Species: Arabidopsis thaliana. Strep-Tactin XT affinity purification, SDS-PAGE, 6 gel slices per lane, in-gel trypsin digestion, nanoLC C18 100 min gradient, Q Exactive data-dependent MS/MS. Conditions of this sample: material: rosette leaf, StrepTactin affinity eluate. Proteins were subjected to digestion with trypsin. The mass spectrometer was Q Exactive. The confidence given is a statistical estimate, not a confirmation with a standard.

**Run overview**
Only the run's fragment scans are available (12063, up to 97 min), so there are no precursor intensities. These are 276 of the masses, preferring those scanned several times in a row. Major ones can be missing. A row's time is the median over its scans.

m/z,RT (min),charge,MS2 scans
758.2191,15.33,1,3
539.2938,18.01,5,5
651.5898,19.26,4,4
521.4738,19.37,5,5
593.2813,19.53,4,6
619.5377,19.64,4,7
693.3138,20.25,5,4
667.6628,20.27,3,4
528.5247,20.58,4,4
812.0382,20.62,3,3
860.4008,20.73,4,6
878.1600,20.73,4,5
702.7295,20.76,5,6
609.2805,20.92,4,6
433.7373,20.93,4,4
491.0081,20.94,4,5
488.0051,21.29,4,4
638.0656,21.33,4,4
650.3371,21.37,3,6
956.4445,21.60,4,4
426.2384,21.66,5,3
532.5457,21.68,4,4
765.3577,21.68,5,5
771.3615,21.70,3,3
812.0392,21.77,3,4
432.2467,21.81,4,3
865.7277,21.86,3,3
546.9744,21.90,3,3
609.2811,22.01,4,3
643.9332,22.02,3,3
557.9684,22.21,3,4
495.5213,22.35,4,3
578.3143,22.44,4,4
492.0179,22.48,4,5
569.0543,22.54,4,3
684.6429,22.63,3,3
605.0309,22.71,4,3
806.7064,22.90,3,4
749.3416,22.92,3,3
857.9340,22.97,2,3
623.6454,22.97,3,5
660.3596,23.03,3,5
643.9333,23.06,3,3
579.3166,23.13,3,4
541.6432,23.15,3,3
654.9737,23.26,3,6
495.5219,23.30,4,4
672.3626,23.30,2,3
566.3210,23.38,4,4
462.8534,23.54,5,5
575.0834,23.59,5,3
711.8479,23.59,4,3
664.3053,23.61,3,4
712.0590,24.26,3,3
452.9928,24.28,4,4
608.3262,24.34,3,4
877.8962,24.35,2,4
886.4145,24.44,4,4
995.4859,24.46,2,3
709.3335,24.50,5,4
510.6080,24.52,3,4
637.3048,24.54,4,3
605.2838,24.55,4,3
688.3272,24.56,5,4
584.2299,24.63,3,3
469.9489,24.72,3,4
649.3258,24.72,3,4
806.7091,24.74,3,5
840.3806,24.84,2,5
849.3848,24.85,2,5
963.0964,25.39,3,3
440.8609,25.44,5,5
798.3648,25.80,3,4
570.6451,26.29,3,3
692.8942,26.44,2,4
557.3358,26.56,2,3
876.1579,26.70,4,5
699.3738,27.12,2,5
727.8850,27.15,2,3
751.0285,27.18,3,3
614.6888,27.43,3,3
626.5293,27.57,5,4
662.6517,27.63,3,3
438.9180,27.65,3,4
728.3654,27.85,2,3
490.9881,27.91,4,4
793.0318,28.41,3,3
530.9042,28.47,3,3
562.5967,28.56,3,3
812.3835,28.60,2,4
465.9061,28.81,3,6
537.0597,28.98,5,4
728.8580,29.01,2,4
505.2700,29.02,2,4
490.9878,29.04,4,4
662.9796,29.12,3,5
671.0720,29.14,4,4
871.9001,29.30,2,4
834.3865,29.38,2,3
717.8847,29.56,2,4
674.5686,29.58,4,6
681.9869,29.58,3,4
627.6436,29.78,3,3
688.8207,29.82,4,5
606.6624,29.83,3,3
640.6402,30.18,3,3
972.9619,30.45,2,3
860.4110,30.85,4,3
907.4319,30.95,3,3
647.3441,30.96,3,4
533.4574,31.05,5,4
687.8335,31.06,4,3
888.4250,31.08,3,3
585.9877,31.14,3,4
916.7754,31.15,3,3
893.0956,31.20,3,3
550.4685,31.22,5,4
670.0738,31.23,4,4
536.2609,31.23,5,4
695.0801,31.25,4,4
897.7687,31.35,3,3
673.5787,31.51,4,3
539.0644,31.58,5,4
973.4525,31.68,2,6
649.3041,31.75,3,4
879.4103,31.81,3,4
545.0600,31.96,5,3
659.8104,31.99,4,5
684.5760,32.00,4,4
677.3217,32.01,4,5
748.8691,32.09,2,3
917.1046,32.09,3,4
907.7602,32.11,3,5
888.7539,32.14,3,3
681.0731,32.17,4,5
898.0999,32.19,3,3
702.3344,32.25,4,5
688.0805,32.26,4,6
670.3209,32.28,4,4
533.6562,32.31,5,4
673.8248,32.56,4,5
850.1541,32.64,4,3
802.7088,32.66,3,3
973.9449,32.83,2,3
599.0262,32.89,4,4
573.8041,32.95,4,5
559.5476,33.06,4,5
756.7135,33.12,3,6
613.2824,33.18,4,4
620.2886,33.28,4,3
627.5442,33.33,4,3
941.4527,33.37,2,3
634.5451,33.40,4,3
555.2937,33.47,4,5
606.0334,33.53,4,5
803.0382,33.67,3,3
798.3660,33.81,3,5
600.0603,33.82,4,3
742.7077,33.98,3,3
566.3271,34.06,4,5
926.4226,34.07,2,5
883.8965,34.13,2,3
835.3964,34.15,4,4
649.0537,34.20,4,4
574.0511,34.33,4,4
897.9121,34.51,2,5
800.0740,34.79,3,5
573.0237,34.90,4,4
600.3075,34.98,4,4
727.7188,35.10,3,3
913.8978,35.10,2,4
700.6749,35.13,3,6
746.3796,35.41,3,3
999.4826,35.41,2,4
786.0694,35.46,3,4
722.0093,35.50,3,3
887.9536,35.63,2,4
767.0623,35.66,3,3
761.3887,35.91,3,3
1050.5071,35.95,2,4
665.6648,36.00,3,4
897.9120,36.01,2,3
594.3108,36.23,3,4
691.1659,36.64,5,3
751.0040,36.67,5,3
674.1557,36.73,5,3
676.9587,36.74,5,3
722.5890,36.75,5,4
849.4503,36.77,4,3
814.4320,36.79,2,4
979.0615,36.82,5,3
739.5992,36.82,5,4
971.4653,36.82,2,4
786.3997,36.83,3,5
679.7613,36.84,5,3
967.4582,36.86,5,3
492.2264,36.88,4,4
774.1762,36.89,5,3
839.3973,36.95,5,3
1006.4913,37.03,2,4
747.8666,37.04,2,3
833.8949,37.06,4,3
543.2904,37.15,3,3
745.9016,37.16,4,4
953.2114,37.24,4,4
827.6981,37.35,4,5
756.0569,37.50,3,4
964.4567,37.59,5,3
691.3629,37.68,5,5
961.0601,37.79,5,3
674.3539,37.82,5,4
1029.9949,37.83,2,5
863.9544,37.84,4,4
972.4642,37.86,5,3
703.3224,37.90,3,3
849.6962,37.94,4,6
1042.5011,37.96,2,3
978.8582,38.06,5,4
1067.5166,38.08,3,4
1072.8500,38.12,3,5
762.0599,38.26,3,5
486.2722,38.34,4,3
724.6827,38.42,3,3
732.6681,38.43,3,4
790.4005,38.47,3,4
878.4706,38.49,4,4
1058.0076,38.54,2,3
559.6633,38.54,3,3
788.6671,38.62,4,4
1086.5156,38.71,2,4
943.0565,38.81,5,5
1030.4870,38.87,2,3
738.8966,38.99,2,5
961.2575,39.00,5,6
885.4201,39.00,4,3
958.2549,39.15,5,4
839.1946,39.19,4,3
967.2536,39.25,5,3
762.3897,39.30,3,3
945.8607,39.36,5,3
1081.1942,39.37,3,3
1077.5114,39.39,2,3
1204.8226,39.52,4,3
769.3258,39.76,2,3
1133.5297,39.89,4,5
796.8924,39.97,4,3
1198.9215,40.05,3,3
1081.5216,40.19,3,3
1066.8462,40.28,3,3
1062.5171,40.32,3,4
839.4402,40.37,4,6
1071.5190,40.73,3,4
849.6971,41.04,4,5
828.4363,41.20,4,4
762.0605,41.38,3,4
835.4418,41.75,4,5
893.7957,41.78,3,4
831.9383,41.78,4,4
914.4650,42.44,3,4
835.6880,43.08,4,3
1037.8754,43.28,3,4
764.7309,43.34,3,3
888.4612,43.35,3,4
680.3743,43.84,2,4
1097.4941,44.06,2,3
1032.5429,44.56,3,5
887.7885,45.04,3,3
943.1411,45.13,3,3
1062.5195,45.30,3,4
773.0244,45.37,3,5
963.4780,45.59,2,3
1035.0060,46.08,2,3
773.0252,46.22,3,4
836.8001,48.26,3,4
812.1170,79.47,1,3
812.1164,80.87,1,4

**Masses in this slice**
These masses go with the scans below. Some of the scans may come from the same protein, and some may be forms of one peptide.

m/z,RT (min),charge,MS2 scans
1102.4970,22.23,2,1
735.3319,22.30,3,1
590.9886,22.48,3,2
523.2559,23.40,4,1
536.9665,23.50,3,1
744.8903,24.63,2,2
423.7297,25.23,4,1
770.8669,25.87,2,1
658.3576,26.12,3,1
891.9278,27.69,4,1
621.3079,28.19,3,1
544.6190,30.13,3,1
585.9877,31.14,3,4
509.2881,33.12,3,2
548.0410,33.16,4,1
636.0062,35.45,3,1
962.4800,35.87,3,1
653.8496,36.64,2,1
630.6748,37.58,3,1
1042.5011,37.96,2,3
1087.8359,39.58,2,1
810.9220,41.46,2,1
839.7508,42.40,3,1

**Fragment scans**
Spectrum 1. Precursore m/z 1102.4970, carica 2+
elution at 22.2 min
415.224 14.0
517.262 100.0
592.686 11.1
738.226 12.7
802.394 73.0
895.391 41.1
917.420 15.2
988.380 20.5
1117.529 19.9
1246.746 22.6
Labelled peaks: 517.262 y5+, 802.394 y8+, 895.391 y17++, 917.420 y9+
Suggested sequence: VSIDPSSENETQDPSTPGESK (60%)
From: Transport protein particle (TRAPP) component (TRAPPC6, Q9CAW4), if the peptide is right

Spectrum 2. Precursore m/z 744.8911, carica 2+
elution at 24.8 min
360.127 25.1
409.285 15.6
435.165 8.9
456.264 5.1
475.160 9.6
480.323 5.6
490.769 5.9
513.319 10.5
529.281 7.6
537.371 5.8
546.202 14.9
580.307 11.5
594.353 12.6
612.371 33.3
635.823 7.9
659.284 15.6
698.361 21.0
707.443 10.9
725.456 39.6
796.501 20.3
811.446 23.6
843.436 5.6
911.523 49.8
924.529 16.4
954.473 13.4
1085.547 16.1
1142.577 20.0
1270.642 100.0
Labelled peaks: 456.264 b9++, 475.160 DC[+71.0371]GQ internal, 594.353 b6-H2O+, 612.371 b6+, 635.823 b12++, 707.443 b7-H2O+, 725.456 b7+, 796.501 b8+, 911.523 b9+, 1085.547 b10+, 1142.577 b11+, 1270.642 b12+
Suggested sequence: TSKPVVIADC[+71.0371]GQIS (85%)
From: Peptidyl-prolyl cis-trans isomerase CYP19-1 (CYP19-1, Q38900)

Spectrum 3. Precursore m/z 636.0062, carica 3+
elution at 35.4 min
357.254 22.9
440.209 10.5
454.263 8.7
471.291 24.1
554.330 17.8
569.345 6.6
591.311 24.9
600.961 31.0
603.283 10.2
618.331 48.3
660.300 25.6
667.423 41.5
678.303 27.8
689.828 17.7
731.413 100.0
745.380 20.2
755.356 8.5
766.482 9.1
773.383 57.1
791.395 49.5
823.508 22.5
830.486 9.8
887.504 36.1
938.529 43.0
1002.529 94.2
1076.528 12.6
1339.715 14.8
Labelled peaks: 357.254 y3+, 440.209 b4-H2O+, 454.263 y4-NH3+, 471.291 y4+, 554.330 y5-CH4SO+, 603.283 b5-H2O+, 618.331 y5+, 660.300 b6-H2O+, 678.303 b6+, 731.413 y6+, 766.482 y7-CH4SO+, 773.383 b7-H2O+, 791.395 b7+, 823.508 y8-CH4SO+, 830.486 y7+, 887.504 y8+, 938.529 y9-CH4SO+, 1002.529 y9+, 1076.528 b10+
Suggested sequence: EAKEYGLIDGVIM[+15.9949]NPLK (99%)
From: ATP-dependent Clp protease proteolytic subunit 5, chloroplastic (CLPP5, Q9S834)

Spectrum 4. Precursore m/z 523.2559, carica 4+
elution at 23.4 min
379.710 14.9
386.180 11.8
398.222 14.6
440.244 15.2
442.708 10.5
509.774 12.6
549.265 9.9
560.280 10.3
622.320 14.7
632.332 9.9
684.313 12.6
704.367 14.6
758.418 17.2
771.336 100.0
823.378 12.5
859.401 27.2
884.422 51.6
Labelled peaks: 386.180 y6++, 440.244 y3+, 442.708 y7++, 684.313 y5+, 771.336 y6+, 884.422 y7+
Suggested sequence: AYIVC[+57.0215]KEDNIISEDHQR (90%)
From: Methylesterase 2 (MES2, O80476)

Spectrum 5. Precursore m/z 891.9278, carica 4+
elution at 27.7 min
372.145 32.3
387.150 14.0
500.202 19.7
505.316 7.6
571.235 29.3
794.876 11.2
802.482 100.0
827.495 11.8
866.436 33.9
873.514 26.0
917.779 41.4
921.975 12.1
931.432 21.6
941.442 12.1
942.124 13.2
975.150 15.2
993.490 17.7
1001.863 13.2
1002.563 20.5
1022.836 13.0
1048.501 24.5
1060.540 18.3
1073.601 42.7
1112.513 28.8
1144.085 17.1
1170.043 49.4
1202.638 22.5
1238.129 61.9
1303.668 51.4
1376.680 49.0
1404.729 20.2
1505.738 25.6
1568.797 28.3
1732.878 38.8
Labelled peaks: 372.145 b3+, 387.150 EEQ internal, 500.202 b4+, 505.316 y4+, 571.235 b5+, 802.482 y7+, 866.436 y16++, 873.514 y8+, 917.779 y25+++, 921.975 y17-NH3++, 975.150 y27+++, 1002.563 y9+, 1073.601 y10+, 1144.085 y21++, 1202.638 y11+, 1238.129 y23++, 1303.668 y12+, 1404.729 y13+
Suggested sequence: [+42.0106]-AEEQAATAM[+15.9949]ETSAVEKQPETTTEAEAPSLTTKR (99%)
From: AT3G11930 protein (At3g11930, B9DG73)

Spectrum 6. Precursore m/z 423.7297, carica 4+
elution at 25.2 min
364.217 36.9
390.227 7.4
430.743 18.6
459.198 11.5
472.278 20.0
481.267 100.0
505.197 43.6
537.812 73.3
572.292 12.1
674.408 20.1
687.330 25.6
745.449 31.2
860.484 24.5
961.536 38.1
Labelled peaks: 430.743 y7++, 472.278 y4-NH3+, 481.267 y8++, 505.197 b6+, 537.812 y9++, 745.449 y6+, 860.484 y7+, 961.536 y8+
Suggested sequence: AGGFGDILTDQKVDKK (90%)
From: 6-phosphogluconate dehydrogenase, decarboxylating 2 (PGD2, Q9FWA3)

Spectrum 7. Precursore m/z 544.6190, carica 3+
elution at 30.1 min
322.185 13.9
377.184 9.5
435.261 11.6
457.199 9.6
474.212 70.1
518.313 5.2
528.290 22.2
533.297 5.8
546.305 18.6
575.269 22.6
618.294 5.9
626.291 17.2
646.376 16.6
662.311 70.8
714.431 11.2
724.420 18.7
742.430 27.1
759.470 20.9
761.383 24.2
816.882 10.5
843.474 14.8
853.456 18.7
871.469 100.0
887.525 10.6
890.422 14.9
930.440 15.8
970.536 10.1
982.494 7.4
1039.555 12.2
Labelled peaks: 322.185 b5++, 377.184 y3+, 457.199 y4-NH3+, 518.313 a4+, 528.290 b4-H2O+, 546.305 b4+, 575.269 y5+, 662.311 y6+, 714.431 a6+, 724.420 b6-H2O+, 742.430 b6+, 761.383 y7+, 843.474 a7+, 853.456 b7-H2O+, 871.469 b7+, 890.422 y8+, 970.536 b8+, 1039.555 b9-H2O+
Suggested sequence: EFRIPVEVSTPSDR (99%)
From: Ferredoxin C 2, chloroplastic (FDC2, Q9C7Y4)

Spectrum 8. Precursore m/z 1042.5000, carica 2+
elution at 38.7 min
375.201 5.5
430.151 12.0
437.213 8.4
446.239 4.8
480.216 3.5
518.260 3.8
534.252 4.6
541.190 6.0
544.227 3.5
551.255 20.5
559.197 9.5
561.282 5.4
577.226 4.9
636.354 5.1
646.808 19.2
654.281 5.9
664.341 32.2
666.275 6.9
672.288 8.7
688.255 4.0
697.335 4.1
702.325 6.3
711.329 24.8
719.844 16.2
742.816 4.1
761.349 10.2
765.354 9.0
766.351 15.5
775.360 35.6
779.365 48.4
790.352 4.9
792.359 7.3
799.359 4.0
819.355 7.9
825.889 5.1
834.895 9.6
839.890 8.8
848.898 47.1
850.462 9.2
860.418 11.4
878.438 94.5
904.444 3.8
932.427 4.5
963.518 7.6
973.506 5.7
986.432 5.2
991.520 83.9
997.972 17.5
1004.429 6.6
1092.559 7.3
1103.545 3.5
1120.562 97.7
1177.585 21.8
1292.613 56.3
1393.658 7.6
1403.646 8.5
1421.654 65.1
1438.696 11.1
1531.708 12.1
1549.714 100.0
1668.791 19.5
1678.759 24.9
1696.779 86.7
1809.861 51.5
Labelled peaks: 430.151 GQED internal, 534.252 b5+, 646.808 y11++, 702.325 y12-H2O++, 711.329 y12++, 761.349 y7-H2O+, 766.351 y13-H2O++, 775.360 y13++, 779.365 y7+, 860.418 y8-H2O+, 878.438 y8+, 973.506 y9-H2O+, 991.520 y9+, 1177.585 y10+, 1292.613 y11+, 1403.646 y12-H2O+, 1421.654 y12+, 1531.708 y13-H2O+, 1549.714 y13+
Suggested sequence: YAIEGQEDWIVELDSSTK via the M+1 peak (70%); YAIGEQEDWIVELDSSTK via the M+1 peak (20%)
From: DNA-directed primase/polymerase protein (AT9943_LOCUS22008, A0A7G2FHP0), if the peptide is right

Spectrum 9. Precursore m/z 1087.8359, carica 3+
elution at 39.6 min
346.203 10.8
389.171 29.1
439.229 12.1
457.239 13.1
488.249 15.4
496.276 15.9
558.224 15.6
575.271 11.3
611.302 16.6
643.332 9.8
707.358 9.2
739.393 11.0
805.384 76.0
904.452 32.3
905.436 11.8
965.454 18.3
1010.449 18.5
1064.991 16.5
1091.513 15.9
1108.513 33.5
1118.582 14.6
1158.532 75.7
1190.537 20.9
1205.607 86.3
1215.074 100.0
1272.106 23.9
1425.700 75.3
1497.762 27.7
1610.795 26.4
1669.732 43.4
Labelled peaks: none made
Suggested sequence: unidentified

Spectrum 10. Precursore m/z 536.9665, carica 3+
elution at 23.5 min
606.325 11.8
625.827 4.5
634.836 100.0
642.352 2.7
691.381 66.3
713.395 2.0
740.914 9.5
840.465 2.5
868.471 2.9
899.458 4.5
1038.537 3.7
Labelled peaks: 606.325 y12++, 625.827 y13-H2O++, 634.836 y13++, 642.352 y6+, 691.381 y14++, 713.395 y7+, 740.914 y15++, 899.458 y9+, 1038.537 y10-NH3+
Suggested sequence: GAVIGGVRGEAGALPER (90%)
From: Zinc finger CCCH domain-containing protein 34 (At3g06410, Q9SQU4)

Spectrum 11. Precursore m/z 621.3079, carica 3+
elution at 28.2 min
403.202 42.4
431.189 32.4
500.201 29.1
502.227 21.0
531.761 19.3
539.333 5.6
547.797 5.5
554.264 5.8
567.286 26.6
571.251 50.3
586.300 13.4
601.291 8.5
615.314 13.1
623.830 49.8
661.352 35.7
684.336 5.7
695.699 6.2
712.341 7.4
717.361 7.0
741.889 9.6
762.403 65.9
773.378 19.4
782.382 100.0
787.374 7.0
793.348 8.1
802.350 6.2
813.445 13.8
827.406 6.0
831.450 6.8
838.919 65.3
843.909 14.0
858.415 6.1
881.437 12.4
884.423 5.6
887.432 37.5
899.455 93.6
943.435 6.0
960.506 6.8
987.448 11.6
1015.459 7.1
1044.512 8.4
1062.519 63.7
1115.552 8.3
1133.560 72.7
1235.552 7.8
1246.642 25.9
Labelled peaks: 531.761 y9++, 567.286 y10++, 601.291 b11++, 615.314 p-H2O+++, 623.830 y11++, 661.352 y6+, 712.341 b7-NH3+, 762.403 y7+, 773.378 y14-H2O++, 782.382 y14++, 838.919 y15++, 858.415 b16++, 881.437 y8-H2O+, 887.432 y16-NH3++, 899.455 y8+, 1044.512 y9-H2O+, 1062.519 y9+, 1115.552 y10-H2O+, 1133.560 y10+, 1246.642 y11+
Suggested sequence: ANLN[-17.0265]GYLAYHTGQSLEK (70%)
From: ATP-dependent Clp protease proteolytic subunit 5, chloroplastic (CLPP5, Q9S834), if the peptide is right

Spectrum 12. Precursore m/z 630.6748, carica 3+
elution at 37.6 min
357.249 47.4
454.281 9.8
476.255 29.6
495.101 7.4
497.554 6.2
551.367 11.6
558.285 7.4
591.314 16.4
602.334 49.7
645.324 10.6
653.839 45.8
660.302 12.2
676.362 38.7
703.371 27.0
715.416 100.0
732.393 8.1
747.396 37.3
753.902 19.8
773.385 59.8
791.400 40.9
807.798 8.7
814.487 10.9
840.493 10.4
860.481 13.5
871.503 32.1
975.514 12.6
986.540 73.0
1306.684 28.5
Against scan 3, the neutral mass is about 15.99 Da lighter. Shared peaks include that scan's b7+ and y3+. Moved by the same mass: that scan's y5+ to 602.334, y6+ to 715.416, y7+ to 814.487, y8+ to 871.503, y9+ to 986.540.
Labelled peaks: 357.249 y3+, 602.334 y5+, 660.302 b6-H2O+, 715.416 y6+, 773.385 b7-H2O+, 791.400 b7+, 814.487 y7+, 871.503 y8+, 986.540 y9+
Suggested sequence: EAKEYGLIDGVIMNPLK (90%)
From: ATP-dependent Clp protease proteolytic subunit 5, chloroplastic (CLPP5, Q9S834)

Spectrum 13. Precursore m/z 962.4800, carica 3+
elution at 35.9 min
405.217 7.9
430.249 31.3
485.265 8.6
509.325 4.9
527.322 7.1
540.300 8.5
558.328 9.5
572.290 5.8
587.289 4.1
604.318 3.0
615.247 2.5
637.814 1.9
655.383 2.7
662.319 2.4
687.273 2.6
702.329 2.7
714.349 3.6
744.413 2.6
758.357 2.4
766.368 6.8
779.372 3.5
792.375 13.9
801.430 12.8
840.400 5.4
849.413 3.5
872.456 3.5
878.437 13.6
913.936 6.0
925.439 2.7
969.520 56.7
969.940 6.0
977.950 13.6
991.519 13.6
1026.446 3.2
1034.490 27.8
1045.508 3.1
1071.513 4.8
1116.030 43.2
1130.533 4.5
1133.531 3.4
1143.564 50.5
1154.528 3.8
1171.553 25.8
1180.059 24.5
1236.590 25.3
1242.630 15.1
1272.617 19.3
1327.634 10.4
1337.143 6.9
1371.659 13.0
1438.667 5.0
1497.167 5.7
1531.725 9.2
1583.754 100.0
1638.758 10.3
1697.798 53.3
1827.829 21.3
Labelled peaks: 405.217 LQY internal, 485.265 y9++, 527.322 b5+, 558.328 y5+, 572.290 y10++, 615.247 PDEVC[+71.0371] internal, 655.383 b6+, 744.413 y6+, 792.375 y14++, 801.430 y7+, 840.400 y15-H2O++, 849.413 y15++, 872.456 y8+, 913.936 y16++, 969.520 y9+, 977.950 y17++, 1034.490 y18++, 1116.030 y19++, 1143.564 y10+, 1171.553 y20-NH3++, 1180.059 y20++, 1236.590 y21++, 1242.630 y11+, 1327.634 y23-NH3++, 1371.659 y12+, 1583.754 y14+, 1697.798 y15+
Suggested sequence: TLQALQYIQENPDEVC[+71.0371]PAGWKPGEK (90%)
From: 2-Cys peroxiredoxin BAS1, chloroplastic (BAS1, Q96291)

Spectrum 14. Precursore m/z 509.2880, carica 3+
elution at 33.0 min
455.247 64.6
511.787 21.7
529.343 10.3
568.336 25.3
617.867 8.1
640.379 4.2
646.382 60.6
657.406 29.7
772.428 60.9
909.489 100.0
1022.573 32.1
Labelled peaks: 455.247 y8++, 511.787 y9++, 529.343 y5+, 568.336 y10++, 617.867 y11++, 640.379 y6-NH3+, 646.382 y12++, 657.406 y6+, 772.428 y7+, 909.489 y8+, 1022.573 y9+
Suggested sequence: SFGVLIHDQGIALR (99%)
From: 2-Cys peroxiredoxin BAS1, chloroplastic (BAS1, Q96291)

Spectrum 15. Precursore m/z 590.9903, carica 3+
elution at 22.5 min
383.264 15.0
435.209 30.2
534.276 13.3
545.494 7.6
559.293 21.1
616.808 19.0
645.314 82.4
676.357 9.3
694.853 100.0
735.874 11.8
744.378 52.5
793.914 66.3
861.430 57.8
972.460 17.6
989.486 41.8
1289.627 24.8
Labelled peaks: 383.264 b4+, 435.209 y4+, 534.276 y5+, 559.293 y11++, 616.808 y12++, 645.314 y13++, 694.853 y14++, 735.874 y15-NH3++, 744.378 y15++, 793.914 y16++, 861.430 y9+, 972.460 y10-NH3+, 989.486 y10+, 1289.627 y13+
Suggested sequence: AIVVVGDKQGNVGVGC[+57.0215]AK (99%)
From: Small ribosomal subunit protein uS5c (rps5, P93014)

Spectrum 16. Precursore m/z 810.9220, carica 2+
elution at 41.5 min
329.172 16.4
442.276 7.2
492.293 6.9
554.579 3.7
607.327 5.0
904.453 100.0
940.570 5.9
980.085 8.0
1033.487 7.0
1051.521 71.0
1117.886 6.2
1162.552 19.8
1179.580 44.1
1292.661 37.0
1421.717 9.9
Labelled peaks: 492.293 y4+, 904.453 y8+, 1051.521 y9+, 1162.552 y10-NH3+, 1179.580 y10+, 1292.661 y11+
Suggested sequence: SLQLQFPAEDLGFR (90%)
From: RING-type E3 ubiquitin transferase (AT9943_LOCUS2123, A0A7G2DYQ5)

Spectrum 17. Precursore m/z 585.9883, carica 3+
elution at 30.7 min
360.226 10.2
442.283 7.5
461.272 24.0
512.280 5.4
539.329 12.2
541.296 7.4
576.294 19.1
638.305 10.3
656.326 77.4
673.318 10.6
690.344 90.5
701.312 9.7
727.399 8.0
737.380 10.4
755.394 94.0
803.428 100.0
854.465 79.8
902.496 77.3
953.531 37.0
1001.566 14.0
Labelled peaks: 360.226 y4+, 461.272 y5+, 541.296 b5+, 576.294 y6+, 656.326 b6+, 673.318 y7-NH3+, 690.344 y7+, 727.399 a7+, 737.380 b7-H2O+, 755.394 b7+, 803.428 y8+, 854.465 b8+, 902.496 y9+, 953.531 b9+, 1001.566 y10+
Suggested sequence: KDSPLDVVVINDTGGVK (99%)
From: Glyceraldehyde-3-phosphate dehydrogenase GAPA2, chloroplastic (GAPA2, Q9LPW0)

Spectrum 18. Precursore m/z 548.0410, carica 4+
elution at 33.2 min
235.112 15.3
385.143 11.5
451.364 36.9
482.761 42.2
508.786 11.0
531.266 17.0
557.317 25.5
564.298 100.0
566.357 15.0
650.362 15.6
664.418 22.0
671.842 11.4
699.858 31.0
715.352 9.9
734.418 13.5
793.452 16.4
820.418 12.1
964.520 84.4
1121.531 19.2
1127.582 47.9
Labelled peaks: 482.761 y8++, 564.298 y9++, 664.418 y5+, 699.858 y12++, 793.452 y6+, 964.520 y8+, 1127.582 y9+
Suggested sequence: DKISISFGDVYGNEVYVKR (90%)
From: Embryo-specific protein ATS3A (ATS3A, Q681K2)

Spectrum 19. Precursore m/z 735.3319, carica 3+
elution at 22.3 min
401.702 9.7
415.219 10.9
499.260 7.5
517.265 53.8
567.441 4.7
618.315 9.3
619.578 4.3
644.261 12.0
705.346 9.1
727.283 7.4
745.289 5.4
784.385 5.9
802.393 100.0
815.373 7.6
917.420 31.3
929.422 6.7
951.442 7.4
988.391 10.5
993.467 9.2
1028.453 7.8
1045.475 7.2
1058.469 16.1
Labelled peaks: 401.702 y8++, 415.219 b4+, 499.260 y5-H2O+, 517.265 y5+, 618.315 y6+, 705.346 y7+, 784.385 y8-H2O+, 802.393 y8+, 815.373 b8+, 917.420 y9+, 929.422 b9+, 1028.453 y10-NH3+, 1045.475 y10+, 1058.469 b10+
Suggested sequence: VSIDPSSENETQDPSTPGESK (99%)
From: Transport protein particle (TRAPP) component (TRAPPC6, Q9CAW4)

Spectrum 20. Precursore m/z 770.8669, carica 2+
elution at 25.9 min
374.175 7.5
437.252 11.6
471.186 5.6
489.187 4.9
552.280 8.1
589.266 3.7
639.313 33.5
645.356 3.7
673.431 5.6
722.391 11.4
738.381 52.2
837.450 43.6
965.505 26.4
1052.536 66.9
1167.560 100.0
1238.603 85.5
Labelled peaks: 437.252 y3+, 471.186 b6-H2O+, 489.187 b6+, 552.280 y4+, 639.313 y5+, 738.381 y6+, 837.450 y7+, 965.505 y8+, 1052.536 y9+, 1167.560 y10+, 1238.603 y11+
Suggested sequence: SGSAADSQVVSDYVR (99%)
From: Proteasome subunit beta type-6 (PBA1, Q8LD27)

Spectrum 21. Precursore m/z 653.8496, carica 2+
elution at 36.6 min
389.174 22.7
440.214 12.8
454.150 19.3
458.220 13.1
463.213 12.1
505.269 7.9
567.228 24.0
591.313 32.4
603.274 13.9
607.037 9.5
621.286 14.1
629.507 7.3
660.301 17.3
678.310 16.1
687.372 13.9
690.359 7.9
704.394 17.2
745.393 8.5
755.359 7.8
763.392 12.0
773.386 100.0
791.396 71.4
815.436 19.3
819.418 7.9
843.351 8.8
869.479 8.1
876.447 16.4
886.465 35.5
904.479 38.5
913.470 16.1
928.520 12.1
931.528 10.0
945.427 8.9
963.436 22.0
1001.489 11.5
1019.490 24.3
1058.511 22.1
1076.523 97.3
Compared with scan 3, this peptide measures about 599.31 Da lighter. Shared peaks include scan 3's b6+, b7+ and b10+.
Labelled peaks: 440.214 b4-H2O+, 458.220 b4+, 603.274 b5-H2O+, 621.286 b5+, 660.301 b6-H2O+, 678.310 b6+, 763.392 a7+, 773.386 b7-H2O+, 791.396 b7+, 886.465 b8-H2O+, 904.479 b8+, 1001.489 b9-H2O+, 1019.490 b9+, 1058.511 b10-H2O+, 1076.523 b10+
Suggested sequence: EAKEYGLIDGVI (99%)
From: ATP-dependent Clp protease proteolytic subunit 5, chloroplastic (CLPP5, Q9S834)

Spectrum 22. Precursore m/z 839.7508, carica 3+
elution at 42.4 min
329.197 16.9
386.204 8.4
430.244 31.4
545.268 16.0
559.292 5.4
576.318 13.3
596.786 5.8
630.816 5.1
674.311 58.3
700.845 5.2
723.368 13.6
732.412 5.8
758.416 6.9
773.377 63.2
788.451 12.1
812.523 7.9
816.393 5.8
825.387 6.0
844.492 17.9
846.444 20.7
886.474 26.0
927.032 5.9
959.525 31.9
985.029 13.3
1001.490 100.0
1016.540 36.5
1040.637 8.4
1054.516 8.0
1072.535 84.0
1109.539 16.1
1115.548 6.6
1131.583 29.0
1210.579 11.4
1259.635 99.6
Labelled peaks: 329.197 y3+, 430.244 y4+, 545.268 y5+, 559.292 b5-NH3+, 576.318 b5+, 674.311 y6+, 723.368 b13++, 732.412 b7+, 773.377 y7+, 816.393 b15++, 846.444 b8+, 886.474 y8+, 959.525 b9+, 1001.490 y9+, 1016.540 b10+, 1054.516 y10-H2O+, 1072.535 y10+, 1131.583 b11+, 1259.635 b12+
Suggested sequence: KGYNIVGNIGDQWADLVEDTPGR (99%)
From: Vegetative storage protein 2 (VSP2, O82122) (or a close relative)

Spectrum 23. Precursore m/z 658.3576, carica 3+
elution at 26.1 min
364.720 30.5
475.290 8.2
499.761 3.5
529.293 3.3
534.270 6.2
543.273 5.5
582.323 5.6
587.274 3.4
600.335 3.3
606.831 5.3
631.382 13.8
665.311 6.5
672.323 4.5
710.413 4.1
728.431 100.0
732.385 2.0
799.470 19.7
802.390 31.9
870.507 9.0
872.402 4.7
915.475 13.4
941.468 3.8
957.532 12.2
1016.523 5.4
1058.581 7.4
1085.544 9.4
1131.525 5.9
Labelled peaks: 364.720 y7++, 475.290 y4+, 499.761 b10-H2O++, 529.293 b5+, 543.273 b11-H2O++, 582.323 PGVSLQ internal, 631.382 y6+, 710.413 y7-H2O+, 728.431 y7+, 799.470 y8+, 802.390 b8+, 870.507 y9+, 915.475 b9+, 957.532 y10+, 1016.523 b10+, 1058.581 y11+, 1085.544 b11-H2O+
Suggested sequence: SKLAEGTDITSAAPGVSLQK (90%)
From: Peroxiredoxin-2F, mitochondrial (PRXIIF, Q9M7T0)

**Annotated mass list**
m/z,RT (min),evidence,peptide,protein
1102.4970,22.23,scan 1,VSIDPSSENETQDPSTPGESK (uncertain),"TRAPPC6, if the peptide is right"
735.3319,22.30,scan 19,VSIDPSSENETQDPSTPGESK,TRAPPC6
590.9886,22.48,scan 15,AIVVVGDKQGNVGVGC[+57.0215]AK,rps5
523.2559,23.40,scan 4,AYIVC[+57.0215]KEDNIISEDHQR,MES2
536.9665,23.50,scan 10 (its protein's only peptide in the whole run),GAVIGGVRGEAGALPER,At3g06410 (rests on one peptide)
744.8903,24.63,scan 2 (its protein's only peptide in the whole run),TSKPVVIADC[+71.0371]GQIS,CYP19-1 (rests on one peptide)
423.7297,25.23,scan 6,AGGFGDILTDQKVDKK,PGD2
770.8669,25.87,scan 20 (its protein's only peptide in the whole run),SGSAADSQVVSDYVR,PBA1 (rests on one peptide)
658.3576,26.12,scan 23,SKLAEGTDITSAAPGVSLQK,PRXIIF
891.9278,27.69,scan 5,[+42.0106]-AEEQAATAM[+15.9949]ETSAVEKQPETTTEAEAPSLTTKR,AT3G11930 protein (B9DG73)
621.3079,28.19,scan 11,ANLN[-17.0265]GYLAYHTGQSLEK (uncertain),"CLPP5, if the peptide is right"
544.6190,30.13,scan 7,EFRIPVEVSTPSDR,FDC2
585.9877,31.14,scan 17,KDSPLDVVVINDTGGVK,GAPA2
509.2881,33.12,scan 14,SFGVLIHDQGIALR,BAS1
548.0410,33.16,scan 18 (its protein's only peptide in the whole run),DKISISFGDVYGNEVYVKR,ATS3A (rests on one peptide)
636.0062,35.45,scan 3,EAKEYGLIDGVIM[+15.9949]NPLK,CLPP5
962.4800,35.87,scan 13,TLQALQYIQENPDEVC[+71.0371]PAGWKPGEK,BAS1
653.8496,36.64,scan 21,EAKEYGLIDGVI,CLPP5
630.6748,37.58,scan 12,EAKEYGLIDGVIMNPLK,CLPP5
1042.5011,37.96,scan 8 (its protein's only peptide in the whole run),YAIEGQEDWIVELDSSTK via the M+1 peak (uncertain),"DNA-directed primase/polymerase protein (A0A7G2FHP0), if the peptide is right (rests on one peptide)"
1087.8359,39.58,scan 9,unknown,-
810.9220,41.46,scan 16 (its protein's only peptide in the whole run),SLQLQFPAEDLGFR,RING-type E3 ubiquitin transferase (A0A7G2DYQ5) (rests on one peptide)
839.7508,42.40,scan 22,KGYNIVGNIGDQWADLVEDTPGR,VSP2 (or a close relative)

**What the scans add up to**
- Scans 3, 12 and 21: 2 peptides of ATP-dependent Clp protease proteolytic subunit 5, chloroplastic (CLPP5, Q9S834). These scans cover residues 274-290 of its 298 residues. Scan 11 may belong here too.
- Scans 13 and 14: 2 peptides of 2-Cys peroxiredoxin BAS1, chloroplastic (BAS1, Q96291). These scans cover residues 182-195 and 226-250 of its 266 residues.